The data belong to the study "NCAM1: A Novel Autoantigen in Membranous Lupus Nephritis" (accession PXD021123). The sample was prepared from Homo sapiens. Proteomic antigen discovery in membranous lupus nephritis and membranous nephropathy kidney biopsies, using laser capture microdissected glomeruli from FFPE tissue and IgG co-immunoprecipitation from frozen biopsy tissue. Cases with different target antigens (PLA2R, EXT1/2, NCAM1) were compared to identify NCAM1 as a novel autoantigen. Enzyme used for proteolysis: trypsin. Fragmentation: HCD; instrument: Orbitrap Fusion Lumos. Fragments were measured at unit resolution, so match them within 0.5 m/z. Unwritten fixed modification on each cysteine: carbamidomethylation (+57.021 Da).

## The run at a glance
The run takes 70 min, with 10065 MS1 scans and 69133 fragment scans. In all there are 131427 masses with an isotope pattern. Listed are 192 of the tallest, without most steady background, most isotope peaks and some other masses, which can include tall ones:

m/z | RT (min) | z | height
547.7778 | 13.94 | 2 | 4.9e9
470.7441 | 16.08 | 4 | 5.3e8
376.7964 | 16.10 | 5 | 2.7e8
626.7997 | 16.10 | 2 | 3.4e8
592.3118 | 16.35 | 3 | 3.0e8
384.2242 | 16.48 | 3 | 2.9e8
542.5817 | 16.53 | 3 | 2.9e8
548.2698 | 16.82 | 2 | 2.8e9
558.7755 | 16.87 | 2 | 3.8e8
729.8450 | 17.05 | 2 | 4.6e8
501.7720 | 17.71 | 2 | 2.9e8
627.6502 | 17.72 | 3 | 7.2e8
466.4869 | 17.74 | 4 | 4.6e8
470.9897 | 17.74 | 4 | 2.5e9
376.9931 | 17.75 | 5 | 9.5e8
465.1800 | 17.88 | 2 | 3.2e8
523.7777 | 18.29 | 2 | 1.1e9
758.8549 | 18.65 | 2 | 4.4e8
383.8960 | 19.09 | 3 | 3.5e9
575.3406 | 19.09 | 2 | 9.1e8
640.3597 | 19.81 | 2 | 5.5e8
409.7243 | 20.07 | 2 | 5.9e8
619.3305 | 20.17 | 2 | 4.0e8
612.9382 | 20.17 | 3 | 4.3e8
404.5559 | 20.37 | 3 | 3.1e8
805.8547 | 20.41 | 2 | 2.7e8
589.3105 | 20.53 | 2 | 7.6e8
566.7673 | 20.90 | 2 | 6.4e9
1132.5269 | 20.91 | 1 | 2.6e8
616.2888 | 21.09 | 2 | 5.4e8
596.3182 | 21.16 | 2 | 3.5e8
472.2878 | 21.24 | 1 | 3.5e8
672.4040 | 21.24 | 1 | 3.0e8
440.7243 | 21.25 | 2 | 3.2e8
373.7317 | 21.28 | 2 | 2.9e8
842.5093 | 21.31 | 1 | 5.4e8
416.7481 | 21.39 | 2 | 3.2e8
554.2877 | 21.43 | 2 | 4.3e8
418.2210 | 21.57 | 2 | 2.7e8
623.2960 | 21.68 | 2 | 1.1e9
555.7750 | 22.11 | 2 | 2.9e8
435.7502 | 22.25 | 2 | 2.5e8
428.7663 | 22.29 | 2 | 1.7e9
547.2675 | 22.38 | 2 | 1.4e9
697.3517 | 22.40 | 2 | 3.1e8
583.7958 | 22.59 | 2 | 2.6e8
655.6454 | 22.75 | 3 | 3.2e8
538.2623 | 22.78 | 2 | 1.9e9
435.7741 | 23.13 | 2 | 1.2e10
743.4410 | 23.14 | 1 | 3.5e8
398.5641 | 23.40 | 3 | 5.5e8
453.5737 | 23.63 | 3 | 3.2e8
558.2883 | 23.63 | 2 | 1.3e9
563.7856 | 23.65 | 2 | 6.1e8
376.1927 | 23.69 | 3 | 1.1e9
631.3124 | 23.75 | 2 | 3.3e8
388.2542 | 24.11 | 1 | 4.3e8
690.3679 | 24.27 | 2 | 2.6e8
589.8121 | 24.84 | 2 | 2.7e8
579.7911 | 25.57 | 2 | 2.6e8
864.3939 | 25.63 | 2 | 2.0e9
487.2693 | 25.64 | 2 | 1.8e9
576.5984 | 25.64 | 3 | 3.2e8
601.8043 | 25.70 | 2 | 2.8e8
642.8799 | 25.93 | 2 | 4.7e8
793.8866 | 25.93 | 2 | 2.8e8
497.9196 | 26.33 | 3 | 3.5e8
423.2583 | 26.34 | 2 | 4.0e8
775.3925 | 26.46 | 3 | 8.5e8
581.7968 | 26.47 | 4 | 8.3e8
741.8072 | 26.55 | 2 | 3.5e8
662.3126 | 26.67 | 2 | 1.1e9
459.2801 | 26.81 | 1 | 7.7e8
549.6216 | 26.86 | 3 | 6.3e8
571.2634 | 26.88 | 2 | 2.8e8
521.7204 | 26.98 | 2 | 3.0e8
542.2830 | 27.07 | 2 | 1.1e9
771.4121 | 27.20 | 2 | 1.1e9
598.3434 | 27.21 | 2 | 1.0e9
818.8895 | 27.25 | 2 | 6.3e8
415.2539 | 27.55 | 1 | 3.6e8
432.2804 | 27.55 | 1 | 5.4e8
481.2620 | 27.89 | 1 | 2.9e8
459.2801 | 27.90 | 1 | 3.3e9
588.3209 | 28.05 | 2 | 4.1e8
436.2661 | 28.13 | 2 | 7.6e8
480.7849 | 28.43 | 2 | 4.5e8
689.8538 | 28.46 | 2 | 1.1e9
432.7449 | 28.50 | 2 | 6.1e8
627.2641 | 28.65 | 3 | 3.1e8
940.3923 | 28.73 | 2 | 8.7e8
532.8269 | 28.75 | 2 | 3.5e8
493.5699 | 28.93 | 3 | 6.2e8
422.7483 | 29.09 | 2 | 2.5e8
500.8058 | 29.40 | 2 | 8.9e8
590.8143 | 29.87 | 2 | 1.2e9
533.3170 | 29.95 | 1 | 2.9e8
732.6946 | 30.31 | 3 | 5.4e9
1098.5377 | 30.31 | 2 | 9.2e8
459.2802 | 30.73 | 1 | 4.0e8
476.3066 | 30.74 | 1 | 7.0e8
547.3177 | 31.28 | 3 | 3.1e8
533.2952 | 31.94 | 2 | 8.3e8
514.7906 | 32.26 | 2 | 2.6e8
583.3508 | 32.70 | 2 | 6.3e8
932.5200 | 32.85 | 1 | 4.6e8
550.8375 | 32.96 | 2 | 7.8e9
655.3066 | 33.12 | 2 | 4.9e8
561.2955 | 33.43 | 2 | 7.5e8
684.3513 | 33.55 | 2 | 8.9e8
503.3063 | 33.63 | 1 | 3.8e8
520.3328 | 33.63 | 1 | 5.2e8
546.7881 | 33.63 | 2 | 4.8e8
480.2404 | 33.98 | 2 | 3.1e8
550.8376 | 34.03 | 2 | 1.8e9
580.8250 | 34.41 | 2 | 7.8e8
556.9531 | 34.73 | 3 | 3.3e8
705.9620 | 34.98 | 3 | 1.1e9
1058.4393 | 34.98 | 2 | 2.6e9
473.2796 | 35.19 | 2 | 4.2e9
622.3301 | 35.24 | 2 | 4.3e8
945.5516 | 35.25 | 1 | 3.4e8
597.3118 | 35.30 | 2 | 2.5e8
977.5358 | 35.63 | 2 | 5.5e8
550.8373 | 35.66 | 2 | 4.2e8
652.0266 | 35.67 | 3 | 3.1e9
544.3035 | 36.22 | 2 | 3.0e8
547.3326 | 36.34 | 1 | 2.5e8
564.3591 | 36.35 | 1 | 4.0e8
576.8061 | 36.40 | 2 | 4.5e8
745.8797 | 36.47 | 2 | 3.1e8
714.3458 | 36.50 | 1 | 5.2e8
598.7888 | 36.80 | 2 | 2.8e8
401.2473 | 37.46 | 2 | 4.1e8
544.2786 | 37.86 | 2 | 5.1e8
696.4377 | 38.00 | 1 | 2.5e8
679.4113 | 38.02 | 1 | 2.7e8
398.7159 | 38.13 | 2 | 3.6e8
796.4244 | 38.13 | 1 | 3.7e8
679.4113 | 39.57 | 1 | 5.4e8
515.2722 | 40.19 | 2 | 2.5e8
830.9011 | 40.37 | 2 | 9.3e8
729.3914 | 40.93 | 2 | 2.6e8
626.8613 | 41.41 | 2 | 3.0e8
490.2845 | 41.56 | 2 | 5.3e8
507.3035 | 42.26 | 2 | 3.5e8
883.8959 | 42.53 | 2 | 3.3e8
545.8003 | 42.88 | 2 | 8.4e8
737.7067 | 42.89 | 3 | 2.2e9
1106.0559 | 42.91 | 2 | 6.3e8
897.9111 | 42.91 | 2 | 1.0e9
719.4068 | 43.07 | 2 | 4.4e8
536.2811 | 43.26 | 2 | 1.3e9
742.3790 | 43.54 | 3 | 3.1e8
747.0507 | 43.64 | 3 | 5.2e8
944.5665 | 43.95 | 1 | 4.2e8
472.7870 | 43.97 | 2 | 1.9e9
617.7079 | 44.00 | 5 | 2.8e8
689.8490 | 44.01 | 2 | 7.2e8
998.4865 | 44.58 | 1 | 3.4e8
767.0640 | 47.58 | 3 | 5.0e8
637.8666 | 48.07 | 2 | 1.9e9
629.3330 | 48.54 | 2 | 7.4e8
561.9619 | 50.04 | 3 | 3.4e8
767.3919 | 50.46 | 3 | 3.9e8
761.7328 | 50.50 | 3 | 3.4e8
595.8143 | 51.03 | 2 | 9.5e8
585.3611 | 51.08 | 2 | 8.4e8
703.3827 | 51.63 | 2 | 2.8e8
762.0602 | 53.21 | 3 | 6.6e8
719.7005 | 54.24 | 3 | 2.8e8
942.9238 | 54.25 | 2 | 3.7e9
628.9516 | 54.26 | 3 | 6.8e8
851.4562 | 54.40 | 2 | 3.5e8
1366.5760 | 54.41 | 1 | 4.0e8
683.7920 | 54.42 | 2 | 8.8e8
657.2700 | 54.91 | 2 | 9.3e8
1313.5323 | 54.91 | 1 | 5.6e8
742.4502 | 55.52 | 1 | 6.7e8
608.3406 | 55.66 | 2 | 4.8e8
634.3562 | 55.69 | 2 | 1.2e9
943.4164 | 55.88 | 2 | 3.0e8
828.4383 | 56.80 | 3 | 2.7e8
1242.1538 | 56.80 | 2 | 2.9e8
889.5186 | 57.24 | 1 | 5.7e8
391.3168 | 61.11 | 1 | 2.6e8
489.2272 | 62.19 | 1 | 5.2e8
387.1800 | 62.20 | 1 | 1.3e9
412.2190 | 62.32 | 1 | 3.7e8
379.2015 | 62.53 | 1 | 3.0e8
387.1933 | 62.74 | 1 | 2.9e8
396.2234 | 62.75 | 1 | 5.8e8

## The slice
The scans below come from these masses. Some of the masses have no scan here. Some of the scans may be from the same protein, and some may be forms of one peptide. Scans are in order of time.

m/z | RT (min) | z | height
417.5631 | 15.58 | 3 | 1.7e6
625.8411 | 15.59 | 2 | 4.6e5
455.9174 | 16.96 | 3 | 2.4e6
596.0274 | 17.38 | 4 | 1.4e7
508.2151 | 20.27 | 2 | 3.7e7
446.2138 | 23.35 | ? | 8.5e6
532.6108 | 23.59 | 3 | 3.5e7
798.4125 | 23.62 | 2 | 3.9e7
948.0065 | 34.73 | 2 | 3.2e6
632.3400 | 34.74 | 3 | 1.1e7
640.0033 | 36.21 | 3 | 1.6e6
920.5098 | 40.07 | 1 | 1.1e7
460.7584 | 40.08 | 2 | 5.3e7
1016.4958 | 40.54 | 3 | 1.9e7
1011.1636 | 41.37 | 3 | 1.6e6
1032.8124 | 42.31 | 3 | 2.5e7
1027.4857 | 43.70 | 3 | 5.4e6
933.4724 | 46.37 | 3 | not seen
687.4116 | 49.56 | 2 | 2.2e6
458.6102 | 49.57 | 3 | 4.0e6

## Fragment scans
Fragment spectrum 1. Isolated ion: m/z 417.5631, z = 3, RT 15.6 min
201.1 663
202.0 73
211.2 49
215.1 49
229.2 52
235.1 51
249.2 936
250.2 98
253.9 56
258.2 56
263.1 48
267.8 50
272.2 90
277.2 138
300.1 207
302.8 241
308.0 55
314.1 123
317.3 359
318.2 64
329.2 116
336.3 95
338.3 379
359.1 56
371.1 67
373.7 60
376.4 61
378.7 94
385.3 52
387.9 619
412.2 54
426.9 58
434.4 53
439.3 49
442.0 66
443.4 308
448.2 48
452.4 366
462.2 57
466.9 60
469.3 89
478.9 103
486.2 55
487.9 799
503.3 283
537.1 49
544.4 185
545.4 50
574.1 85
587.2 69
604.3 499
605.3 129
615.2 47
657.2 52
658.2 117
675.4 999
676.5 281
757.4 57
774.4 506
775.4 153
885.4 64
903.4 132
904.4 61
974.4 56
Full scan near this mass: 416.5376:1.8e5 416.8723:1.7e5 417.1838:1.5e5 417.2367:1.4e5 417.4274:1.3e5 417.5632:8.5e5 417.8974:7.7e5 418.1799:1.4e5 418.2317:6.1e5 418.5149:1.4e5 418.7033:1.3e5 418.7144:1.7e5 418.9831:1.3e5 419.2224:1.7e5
Leading candidate: YLAEVATGEK[Methyl]R
Est. probability: 0.90
Also possible: none in contention
Source protein: 14-3-3 protein gamma (YWHAG, P61981)
Fragment annotation: y2 317.3, y4 503.3, y5 604.3, y5++ 302.8, y6 675.4, y6++ 338.3, y7 774.4, y7++ 387.9, y8 903.4, y8++ 452.4, y9++ 487.9, y10++ 544.4, b2 277.2, y2-NH3 300.1, y6-H2O++ 329.2, y7-NH3 757.4, y7-H2O++ 378.7, y8-H2O++ 443.4, y9-H2O++ 478.9, a2 249.2, y5 isotope 605.3, y6 isotope 676.5, y7 isotope 775.4, y8 isotope 904.4

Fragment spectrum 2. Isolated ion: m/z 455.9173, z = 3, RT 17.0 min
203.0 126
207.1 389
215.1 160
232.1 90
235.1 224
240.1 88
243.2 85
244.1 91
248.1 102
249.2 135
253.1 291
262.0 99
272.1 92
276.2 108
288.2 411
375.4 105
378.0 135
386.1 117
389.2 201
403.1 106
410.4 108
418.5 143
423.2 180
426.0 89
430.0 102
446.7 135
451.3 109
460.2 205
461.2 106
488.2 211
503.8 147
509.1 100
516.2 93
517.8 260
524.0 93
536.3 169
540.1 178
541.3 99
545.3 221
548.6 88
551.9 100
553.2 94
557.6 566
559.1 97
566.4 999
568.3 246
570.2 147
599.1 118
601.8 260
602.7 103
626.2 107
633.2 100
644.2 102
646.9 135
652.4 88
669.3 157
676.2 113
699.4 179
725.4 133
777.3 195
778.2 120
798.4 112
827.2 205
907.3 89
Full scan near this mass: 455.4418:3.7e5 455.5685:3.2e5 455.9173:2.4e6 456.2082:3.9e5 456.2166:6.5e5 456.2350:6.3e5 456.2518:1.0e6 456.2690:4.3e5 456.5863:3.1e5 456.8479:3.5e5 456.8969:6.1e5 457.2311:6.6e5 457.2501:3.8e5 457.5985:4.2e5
Leading candidate: YAPDK[Methyl]TSTVLTR
Est. probability: 0.80
Also possible: YAPD[Methyl]KTSTVLTR, 0.05
Source protein: PDZ and LIM domain protein 7 (PDLIM7, Q9NR12)
Fragment annotation (best match): y2 276.2, y8++ 460.2, y9++ 517.8, y10++ 566.4, y11++ 601.8, b2 235.1, y10-H2O++ 557.6, a2 207.1, b7 or y7 777.3

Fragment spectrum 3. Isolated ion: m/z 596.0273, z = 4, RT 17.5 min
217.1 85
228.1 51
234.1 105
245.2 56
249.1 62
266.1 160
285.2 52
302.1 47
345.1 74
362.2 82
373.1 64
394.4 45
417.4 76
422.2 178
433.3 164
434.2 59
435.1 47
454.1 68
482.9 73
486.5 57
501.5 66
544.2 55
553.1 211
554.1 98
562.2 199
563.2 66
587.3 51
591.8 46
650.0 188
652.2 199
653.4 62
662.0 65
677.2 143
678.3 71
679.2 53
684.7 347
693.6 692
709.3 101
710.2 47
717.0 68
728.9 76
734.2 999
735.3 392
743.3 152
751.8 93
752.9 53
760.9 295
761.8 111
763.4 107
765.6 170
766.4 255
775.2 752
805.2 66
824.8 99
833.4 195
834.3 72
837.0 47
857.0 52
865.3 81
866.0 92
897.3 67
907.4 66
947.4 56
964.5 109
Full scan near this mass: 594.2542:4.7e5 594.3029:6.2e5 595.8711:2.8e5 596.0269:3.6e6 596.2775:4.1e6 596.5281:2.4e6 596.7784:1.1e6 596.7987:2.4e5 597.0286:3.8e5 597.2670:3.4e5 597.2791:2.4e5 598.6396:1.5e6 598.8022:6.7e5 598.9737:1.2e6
Leading candidate: unassigned

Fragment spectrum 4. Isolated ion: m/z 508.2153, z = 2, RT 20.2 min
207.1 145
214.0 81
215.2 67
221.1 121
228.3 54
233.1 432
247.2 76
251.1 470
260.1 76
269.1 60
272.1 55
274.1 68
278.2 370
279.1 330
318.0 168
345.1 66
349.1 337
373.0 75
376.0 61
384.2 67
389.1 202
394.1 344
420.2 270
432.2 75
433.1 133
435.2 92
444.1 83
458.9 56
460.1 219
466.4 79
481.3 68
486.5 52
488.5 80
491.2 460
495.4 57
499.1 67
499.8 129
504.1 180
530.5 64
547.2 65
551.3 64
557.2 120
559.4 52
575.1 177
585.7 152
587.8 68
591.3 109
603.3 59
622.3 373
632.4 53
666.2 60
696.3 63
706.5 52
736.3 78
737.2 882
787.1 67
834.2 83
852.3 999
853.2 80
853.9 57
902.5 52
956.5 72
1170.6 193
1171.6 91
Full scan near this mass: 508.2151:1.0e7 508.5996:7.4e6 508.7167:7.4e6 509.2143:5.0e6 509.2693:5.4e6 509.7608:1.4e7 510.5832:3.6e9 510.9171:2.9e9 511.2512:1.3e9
Leading candidate: YDDMAAAMK
Est. probability: 0.99
Also possible: none in contention
Source protein: 14-3-3 protein gamma (YWHAG, P61981) (or a close relative)
Fragment annotation: y2 278.2, y3 349.1, y4 420.2, y5 491.2, y6 622.3, y7 737.2, y8 852.3, b3 394.1, y2-H2O 260.1, b3-H2O 376.0, a2 251.1, precursor-H2O++ 499.1, y8 isotope 853.2

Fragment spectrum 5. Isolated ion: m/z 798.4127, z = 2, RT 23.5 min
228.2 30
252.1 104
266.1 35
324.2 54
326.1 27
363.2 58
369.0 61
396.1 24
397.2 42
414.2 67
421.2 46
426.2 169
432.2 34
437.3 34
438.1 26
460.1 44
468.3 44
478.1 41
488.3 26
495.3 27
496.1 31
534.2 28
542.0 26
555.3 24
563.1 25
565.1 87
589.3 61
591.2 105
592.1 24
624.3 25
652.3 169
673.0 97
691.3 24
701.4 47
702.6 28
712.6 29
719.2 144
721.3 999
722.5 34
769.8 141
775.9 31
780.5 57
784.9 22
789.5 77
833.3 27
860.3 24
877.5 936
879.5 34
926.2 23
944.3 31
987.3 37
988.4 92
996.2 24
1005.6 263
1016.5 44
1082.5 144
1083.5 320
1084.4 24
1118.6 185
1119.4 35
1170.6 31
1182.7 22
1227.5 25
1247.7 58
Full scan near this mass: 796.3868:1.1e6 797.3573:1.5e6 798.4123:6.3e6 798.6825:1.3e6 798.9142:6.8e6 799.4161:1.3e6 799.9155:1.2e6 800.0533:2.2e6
Leading candidate: GPPPELQPQPEGPPR
Est. probability: 0.99
Also possible: none in contention
Source protein: Laminin subunit alpha-5 (LAMA5, O15230)
Fragment annotation: y3 369.0, y4 426.2, y5 555.3, y6 652.3, y8 877.5, y9 1005.6, y10 1118.6, y11 1247.7, y12++ 673.0, y13++ 721.3, y14++ 769.8, b3 252.1, b5 478.1, b6 591.2, b7 719.2, b9 944.3, b11 1170.6, b12 1227.5, y9-NH3 988.4, b5-H2O 460.1, b7-H2O 701.4, b6 isotope 592.1, y10 isotope 1119.4

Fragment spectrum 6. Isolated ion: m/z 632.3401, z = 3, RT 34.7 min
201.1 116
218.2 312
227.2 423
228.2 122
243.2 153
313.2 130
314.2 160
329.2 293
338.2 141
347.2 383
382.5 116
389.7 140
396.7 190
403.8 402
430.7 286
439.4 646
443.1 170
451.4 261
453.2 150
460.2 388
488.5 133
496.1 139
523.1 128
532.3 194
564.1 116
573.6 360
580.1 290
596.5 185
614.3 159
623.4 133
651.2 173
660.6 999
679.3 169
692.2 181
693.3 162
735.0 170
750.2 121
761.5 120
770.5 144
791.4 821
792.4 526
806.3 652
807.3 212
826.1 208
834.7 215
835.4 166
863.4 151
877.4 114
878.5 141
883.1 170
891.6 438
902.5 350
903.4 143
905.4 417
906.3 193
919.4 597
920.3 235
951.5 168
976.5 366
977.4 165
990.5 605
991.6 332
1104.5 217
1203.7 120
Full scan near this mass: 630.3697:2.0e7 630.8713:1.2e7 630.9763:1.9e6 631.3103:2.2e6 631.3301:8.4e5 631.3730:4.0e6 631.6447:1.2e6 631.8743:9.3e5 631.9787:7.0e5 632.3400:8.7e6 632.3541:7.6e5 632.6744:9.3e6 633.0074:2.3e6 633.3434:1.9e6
Leading candidate: ILEAHQNVAQMSLIEAK
Est. probability: 0.99
Also possible: none in contention
Source protein: Fermitin family homolog 2 (FERMT2, Q96AC1)
Fragment annotation: y2 218.2, y3 347.2, y4 460.2, y7 791.4, y8 919.4, y9 990.5, y11 1203.7, y13++ 735.0, y14++ 770.5, y15++ 835.4, y16++ 891.6, b2 227.2, b7 806.3, b7++ 403.8, b8 905.4, b8++ 453.2, b9 976.5, b10 1104.5, y2-NH3 201.1, y8-H2O++ 451.4, y14-H2O++ 761.5, y15-H2O++ 826.1, b3-H2O 338.2, y7 isotope 792.4, b7 isotope 807.3, b8 isotope 906.3, y8 isotope 920.3, b9 isotope 977.4, y9 isotope 991.6

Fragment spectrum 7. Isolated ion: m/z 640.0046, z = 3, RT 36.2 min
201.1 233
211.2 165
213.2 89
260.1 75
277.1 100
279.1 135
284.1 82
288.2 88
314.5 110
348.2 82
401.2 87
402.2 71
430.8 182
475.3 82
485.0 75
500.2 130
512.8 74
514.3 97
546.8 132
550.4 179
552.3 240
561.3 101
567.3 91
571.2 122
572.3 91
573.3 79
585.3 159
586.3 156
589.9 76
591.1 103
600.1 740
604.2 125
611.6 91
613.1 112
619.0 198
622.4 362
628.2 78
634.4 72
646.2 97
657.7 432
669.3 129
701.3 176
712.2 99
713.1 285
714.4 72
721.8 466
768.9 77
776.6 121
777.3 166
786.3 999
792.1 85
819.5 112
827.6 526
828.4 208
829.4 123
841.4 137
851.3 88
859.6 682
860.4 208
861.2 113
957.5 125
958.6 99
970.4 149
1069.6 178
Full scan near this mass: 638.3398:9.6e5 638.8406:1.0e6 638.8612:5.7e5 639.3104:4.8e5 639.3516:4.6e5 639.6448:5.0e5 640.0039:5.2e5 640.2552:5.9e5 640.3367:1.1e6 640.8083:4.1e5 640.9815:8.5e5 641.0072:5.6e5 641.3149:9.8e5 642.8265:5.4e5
Leading candidate: SLM[Oxidation]EQDVK[Methyl]ENEALLLR
Est. probability: 0.85
Also possible: none in contention
Source protein: Fermitin family homolog 2 (FERMT2, Q96AC1)
Fragment annotation: y2 288.2, y3 401.2, y4 514.3, y5 585.3, y6 714.4, y8 957.5, y9++ 550.4, y10++ 600.1, y11++ 657.7, y12++ 721.8, y13++ 786.3, y14++ 859.6, b2 201.1, b3 348.2

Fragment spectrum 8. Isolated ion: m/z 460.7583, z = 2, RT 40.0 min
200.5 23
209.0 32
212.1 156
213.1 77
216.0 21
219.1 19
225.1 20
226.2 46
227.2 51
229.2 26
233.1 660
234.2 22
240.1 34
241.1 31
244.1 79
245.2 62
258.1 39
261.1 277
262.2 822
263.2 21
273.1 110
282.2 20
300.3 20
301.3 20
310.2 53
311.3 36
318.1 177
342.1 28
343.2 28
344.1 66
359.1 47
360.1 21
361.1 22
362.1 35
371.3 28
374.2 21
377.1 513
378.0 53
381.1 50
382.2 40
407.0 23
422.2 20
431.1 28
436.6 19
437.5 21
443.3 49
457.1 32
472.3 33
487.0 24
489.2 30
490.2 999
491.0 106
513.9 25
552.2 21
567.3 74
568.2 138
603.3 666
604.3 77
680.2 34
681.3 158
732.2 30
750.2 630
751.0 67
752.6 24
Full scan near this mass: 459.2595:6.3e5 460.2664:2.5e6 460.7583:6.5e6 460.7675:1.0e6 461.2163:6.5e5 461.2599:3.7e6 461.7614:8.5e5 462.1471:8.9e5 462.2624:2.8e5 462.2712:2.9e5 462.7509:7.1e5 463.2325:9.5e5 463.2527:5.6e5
Leading candidate: GLFIIDDK
Est. probability: 0.99
Also possible: none in contention
Source protein: Peroxiredoxin-1 (PRDX1, Q06830) (or a close relative)
Fragment annotation: y2 262.2, y3 377.1, y4 490.2, y5 603.3, y6 750.2, b3 318.1, b4 431.1, y2-H2O 244.1, y3-H2O 359.1, y3 isotope 378.0, y4 isotope 491.0, y5 isotope 604.3

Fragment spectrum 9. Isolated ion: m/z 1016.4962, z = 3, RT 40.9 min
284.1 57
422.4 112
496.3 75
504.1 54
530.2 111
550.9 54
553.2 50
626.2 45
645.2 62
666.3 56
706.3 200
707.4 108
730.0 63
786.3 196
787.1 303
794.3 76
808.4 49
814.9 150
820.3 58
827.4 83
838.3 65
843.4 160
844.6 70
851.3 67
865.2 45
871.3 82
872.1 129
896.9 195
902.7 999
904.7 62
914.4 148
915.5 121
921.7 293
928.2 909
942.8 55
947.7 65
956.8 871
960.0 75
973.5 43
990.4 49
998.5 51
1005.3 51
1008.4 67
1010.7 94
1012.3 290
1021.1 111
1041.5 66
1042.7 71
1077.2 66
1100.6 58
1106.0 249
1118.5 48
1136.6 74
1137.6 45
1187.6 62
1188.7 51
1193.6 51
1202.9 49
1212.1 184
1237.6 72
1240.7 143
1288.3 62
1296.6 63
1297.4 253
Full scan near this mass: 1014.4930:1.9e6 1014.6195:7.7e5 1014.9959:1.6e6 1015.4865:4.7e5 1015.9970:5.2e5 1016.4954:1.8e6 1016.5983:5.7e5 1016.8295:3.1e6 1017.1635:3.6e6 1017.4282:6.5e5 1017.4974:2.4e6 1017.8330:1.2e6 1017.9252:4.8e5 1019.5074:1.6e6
Leading candidate: GLDGP[Oxidation]P[Oxidation]GPDGLQGP[Oxidation]P[Oxidation]GP[Oxidation]P[Oxidation]GTSSVAHGFLITR
Est. probability: 0.65
Also possible: GLDGPP[Oxidation]GP[Oxidation]DGLQGP[Oxidation]P[Oxidation]GP[Oxidation]P[Oxidation]GTSSVAHGFLITR, 0.10
Source protein: Collagen alpha-5(IV) chain (COL4A5, P29400), if the peptide is right
Fragment annotation (best match): y6 706.3, y7 843.4, y7++ 422.4, y8 914.4, y10 1100.6, y11 1187.6, y16++ 814.9, y18++ 928.2, y19++ 956.8, y21++ 1077.2, y22++ 1106.0, y25+++ 827.4, y26++ 1296.6, y27+++ 902.7, b7 626.2, b9 838.3, b11 1008.4, b12 1136.6, b13 1193.6, b9-H2O 820.3, b11-H2O 990.4, b12-H2O 1118.5, y15++ or b17-H2O++ 786.3, y17++ or b19-H2O++ 871.3, y28+++ or b20-H2O++ 921.7, precursor-H2O+++ 1010.7, y6 isotope 707.4, y7 isotope 844.6, b12 isotope 1137.6, y11 isotope 1188.7

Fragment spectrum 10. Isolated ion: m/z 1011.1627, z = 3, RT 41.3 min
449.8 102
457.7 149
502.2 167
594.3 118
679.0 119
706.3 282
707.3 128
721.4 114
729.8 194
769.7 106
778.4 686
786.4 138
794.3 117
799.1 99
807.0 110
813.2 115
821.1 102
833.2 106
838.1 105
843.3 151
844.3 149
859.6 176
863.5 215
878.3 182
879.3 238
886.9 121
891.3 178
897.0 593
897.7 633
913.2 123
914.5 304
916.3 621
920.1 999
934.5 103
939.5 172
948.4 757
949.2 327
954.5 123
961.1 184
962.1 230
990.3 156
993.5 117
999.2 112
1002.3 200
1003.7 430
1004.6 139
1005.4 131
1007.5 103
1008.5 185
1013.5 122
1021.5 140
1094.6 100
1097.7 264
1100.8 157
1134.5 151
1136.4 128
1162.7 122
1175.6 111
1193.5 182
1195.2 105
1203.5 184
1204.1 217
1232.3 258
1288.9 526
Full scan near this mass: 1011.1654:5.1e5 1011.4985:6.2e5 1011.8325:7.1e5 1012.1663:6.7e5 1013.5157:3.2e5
Leading candidate: GLDGP[Oxidation]P[Oxidation]GPDGLQGP[Oxidation]P[Oxidation]GPP[Oxidation]GTSSVAHGFLITR
Est. probability: 0.65
Also possible: GLDGPP[Oxidation]GP[Oxidation]DGLQGP[Oxidation]P[Oxidation]GPP[Oxidation]GTSSVAHGFLITR, 0.05
Source protein: Collagen alpha-5(IV) chain (COL4A5, P29400), if the peptide is right
Fragment annotation (best match): y4 502.2, y7 843.3, y8 914.5, y9 1013.5, y10 1100.8, y15++ 778.4, y16++ 807.0, y18++ 920.1, y19++ 948.4, y22++ 1097.7, y24++ 1203.5, y25++ 1232.3, y28+++ 916.3, b11 1008.5, b12 1136.4, b13 1193.5, y20-H2O++ 1003.7, b13-H2O 1175.6, y17++ or b19-H2O++ 863.5, y26++ or y12 1288.9

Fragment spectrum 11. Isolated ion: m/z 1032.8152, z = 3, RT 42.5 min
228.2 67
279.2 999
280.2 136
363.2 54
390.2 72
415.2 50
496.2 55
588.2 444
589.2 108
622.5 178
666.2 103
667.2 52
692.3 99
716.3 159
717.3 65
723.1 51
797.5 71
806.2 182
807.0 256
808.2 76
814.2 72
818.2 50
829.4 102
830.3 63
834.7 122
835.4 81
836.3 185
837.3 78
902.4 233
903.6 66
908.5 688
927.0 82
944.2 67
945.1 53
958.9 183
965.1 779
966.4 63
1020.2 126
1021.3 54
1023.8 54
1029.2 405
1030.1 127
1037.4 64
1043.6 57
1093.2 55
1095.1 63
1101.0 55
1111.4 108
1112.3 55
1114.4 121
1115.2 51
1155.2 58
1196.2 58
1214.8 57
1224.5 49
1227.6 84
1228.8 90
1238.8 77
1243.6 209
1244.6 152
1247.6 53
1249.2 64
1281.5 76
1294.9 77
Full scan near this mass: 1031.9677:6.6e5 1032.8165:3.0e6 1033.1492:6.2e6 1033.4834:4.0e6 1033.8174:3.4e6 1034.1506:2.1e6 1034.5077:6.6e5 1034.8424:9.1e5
Leading candidate: GFP[Oxidation]GPP[Oxidation]GP[Oxidation]DGLPGSM[Oxidation]GPP[Oxidation]GTP[Oxidation]SVDHGFLVTR
Est. probability: 0.15
Also possible: GFP[Oxidation]GP[Oxidation]P[Oxidation]GPDGLPGSM[Oxidation]GPP[Oxidation]GTP[Oxidation]SVDHGFLVTR, 0.15
Source protein: Collagen alpha-1(IV) chain (COL4A1, P02462), if the peptide is right
Fragment annotation (best match): y6 692.3, y7 829.4, y7++ 415.2, y9 1043.6, y11 1243.6, y11++ 622.5, y15++ 806.2, y16++ 834.7, y17++ 908.5, y20++ 1029.2, y22++ 1114.4, y29+++ 965.1, b14 1281.5, y20-H2O++ 1020.2, y7 isotope 830.3, y11 isotope 1244.6

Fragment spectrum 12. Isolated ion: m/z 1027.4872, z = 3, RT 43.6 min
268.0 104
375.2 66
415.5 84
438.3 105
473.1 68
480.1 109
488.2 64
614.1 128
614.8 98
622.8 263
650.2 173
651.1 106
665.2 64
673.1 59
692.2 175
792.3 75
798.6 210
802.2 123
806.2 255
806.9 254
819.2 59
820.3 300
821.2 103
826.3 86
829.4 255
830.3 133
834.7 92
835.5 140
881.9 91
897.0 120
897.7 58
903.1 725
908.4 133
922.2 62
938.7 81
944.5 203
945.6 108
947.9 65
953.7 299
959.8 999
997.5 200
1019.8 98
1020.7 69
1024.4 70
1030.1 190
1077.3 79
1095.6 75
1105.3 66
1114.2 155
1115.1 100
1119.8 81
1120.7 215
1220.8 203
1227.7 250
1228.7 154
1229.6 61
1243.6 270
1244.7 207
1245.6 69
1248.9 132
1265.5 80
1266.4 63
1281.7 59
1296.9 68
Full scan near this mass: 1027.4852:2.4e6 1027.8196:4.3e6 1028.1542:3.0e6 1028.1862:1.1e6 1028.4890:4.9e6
Leading candidate: GFP[Oxidation]GP[Oxidation]PGPDGLPGSM[Oxidation]GPP[Oxidation]GTP[Oxidation]SVDHGFLVTR
Est. probability: 0.10
Also possible: GFP[Oxidation]GP[Oxidation]PGPDGLPGSM[Oxidation]GP[Oxidation]P[Oxidation]GTPSVDHGFLVTR, 0.10; GFP[Oxidation]GPP[Oxidation]GPDGLPGSM[Oxidation]GP[Oxidation]PGTP[Oxidation]SVDHGFLVTR, 0.05
Source protein: Collagen alpha-1(IV) chain (COL4A1, P02462), if the peptide is right
Fragment annotation (best match): y6 692.2, y7 829.4, y7++ 415.5, y8 944.5, y8++ 473.1, y11 1243.6, y12++ 673.1, y15++ 806.9, y16++ 834.7, y17++ 908.4, y22++ 1114.2, y25++ 1248.9, y27+++ 903.1, y29+++ 959.8, b11 1024.4, b14 1265.5, b22++ or y20-H2O++ 1019.8, y7 isotope 830.3, y8 isotope 945.6, y11 isotope 1244.7, b14 isotope 1266.4

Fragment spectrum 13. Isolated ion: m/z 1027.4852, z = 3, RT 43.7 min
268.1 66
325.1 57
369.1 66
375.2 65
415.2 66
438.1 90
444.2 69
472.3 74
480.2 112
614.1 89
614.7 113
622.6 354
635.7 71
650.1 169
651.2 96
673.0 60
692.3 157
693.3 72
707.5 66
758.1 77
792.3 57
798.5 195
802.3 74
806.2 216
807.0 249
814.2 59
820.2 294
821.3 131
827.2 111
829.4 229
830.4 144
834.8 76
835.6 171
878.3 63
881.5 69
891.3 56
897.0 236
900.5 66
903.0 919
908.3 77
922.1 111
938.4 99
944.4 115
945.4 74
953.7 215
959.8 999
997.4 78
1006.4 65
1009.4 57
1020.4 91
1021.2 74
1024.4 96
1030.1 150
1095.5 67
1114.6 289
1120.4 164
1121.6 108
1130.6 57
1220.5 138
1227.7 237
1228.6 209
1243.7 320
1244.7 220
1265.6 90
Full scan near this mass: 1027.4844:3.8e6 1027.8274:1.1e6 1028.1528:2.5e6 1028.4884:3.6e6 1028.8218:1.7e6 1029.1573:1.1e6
Leading candidate: GFP[Oxidation]GPP[Oxidation]GPDGLPGSM[Oxidation]GPP[Oxidation]GTP[Oxidation]SVDHGFLVTR
Est. probability: 0.45
Also possible: GFP[Oxidation]GPP[Oxidation]GPDGLP[Oxidation]GSM[Oxidation]GPPGTP[Oxidation]SVDHGFLVTR, 0.10; GFP[Oxidation]GPP[Oxidation]GPDGLPGSM[Oxidation]GP[Oxidation]P[Oxidation]GTPSVDHGFLVTR, 0.05; GFP[Oxidation]GPP[Oxidation]GPDGLP[Oxidation]GSM[Oxidation]GP[Oxidation]PGTPSVDHGFLVTR, 0.05
Source protein: Collagen alpha-1(IV) chain (COL4A1, P02462), if the peptide is right
Fragment annotation (best match): y6 692.3, y7 829.4, y7++ 415.2, y8 944.4, y10 1130.6, y11 1243.7, y11++ 622.6, y12++ 673.0, y14++ 758.1, y15++ 806.2, y16++ 834.8, y17++ 908.3, y24++ 1220.5, y27+++ 903.0, y28+++ 922.1, y29+++ 959.8, b5 472.3, b11 1024.4, b12 1121.6, b14 1265.6, b11-H2O 1006.4, a5 444.2, a7 614.1, y6 isotope 693.3, y7 isotope 830.4, y8 isotope 945.4, y11 isotope 1244.7

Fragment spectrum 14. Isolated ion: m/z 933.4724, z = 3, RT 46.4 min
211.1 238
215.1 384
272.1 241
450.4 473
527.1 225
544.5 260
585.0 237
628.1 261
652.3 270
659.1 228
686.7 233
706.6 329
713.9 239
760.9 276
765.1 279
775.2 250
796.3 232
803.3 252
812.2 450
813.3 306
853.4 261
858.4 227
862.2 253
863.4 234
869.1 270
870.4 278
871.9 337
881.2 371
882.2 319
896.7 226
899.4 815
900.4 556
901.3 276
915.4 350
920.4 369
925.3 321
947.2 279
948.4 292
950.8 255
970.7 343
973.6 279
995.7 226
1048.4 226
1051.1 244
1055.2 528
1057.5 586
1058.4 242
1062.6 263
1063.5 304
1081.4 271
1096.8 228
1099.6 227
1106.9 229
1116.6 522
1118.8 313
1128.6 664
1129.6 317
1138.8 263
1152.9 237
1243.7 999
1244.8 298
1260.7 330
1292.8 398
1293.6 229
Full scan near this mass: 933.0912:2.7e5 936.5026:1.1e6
Leading candidate: no reliable match

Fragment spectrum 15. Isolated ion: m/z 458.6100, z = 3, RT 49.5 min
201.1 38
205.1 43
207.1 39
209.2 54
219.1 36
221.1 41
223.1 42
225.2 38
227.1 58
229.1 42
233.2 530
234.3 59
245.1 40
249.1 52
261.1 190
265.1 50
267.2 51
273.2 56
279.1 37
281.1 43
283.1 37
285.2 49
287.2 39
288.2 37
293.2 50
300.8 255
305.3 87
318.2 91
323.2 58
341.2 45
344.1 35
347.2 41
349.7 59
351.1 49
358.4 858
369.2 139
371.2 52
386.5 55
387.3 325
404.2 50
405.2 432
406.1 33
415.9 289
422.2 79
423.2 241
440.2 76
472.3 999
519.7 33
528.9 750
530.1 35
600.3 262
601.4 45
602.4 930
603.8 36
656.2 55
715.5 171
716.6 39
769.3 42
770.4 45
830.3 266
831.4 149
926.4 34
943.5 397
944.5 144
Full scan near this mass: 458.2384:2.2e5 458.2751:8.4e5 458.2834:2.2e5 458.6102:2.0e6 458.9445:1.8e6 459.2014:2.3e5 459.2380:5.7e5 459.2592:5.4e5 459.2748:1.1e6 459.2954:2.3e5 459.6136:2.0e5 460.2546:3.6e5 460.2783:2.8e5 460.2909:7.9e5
Leading candidate: unidentified

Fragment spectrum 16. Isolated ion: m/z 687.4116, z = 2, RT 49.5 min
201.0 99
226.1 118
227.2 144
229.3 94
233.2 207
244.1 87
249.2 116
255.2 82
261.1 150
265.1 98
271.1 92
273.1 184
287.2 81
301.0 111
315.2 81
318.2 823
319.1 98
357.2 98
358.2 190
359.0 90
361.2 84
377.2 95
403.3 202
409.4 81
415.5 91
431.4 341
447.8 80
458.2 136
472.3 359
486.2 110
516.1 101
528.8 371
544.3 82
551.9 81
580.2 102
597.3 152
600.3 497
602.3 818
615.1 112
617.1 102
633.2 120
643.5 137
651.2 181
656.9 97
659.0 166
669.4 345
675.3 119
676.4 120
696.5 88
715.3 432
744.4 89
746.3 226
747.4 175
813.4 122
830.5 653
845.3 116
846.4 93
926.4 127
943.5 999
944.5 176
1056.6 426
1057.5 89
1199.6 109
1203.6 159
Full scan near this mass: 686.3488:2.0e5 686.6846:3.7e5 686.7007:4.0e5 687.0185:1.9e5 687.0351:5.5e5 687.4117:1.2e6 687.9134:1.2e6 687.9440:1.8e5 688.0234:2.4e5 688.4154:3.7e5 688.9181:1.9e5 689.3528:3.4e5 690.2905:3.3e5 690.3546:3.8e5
Leading candidate: not identified

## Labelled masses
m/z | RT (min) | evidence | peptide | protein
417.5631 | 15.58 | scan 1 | YLAEVATGEK[Methyl]R | YWHAG
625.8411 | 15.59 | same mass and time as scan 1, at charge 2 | YLAEVATGEK[Methyl]R | YWHAG
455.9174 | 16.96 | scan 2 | YAPDK[Methyl]TSTVLTR (site uncertain) | PDLIM7
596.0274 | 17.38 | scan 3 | no label | -
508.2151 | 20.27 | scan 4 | YDDMAAAMK | YWHAG (or a close relative)
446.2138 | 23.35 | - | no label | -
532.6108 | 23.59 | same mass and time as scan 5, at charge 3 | GPPPELQPQPEGPPR | LAMA5
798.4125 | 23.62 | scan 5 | GPPPELQPQPEGPPR | LAMA5
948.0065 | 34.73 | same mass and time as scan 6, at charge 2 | ILEAHQNVAQMSLIEAK | FERMT2
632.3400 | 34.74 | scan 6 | ILEAHQNVAQMSLIEAK | FERMT2
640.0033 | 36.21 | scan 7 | SLM[Oxidation]EQDVK[Methyl]ENEALLLR | FERMT2
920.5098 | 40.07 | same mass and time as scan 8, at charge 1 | GLFIIDDK | PRDX1 (or a close relative)
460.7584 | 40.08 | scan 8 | GLFIIDDK | PRDX1 (or a close relative)
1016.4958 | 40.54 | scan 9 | GLDGP[Oxidation]P[Oxidation]GPDGLQGP[Oxidation]P[Oxidation]GP[Oxidation]P[Oxidation]GTSSVAHGFLITR (uncertain) | COL4A5, if the peptide is right
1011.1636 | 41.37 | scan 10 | GLDGP[Oxidation]P[Oxidation]GPDGLQGP[Oxidation]P[Oxidation]GPP[Oxidation]GTSSVAHGFLITR (uncertain) | COL4A5, if the peptide is right
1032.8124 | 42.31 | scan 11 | GFP[Oxidation]GPP[Oxidation]GP[Oxidation]DGLPGSM[Oxidation]GPP[Oxidation]GTP[Oxidation]SVDHGFLVTR (only a guess) | COL4A1, if the peptide is right
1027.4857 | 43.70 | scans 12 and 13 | GFP[Oxidation]GPP[Oxidation]GPDGLPGSM[Oxidation]GPP[Oxidation]GTP[Oxidation]SVDHGFLVTR (only a guess) | COL4A1, if the peptide is right
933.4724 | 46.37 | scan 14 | no label | -
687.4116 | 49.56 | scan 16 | no label | -
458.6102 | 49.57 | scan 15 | no label | -

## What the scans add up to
- Scans 1 and 4: 2 peptides of 14-3-3 protein gamma (YWHAG, P61981). These scans cover residues 20-28 and 133-143 of its 247 residues. 1 of the peptides could also come from a close relative.
- Scans 6 and 7: 2 peptides of Fermitin family homolog 2 (FERMT2, Q96AC1). These scans cover residues 258-273 and 539-555 of its 680 residues.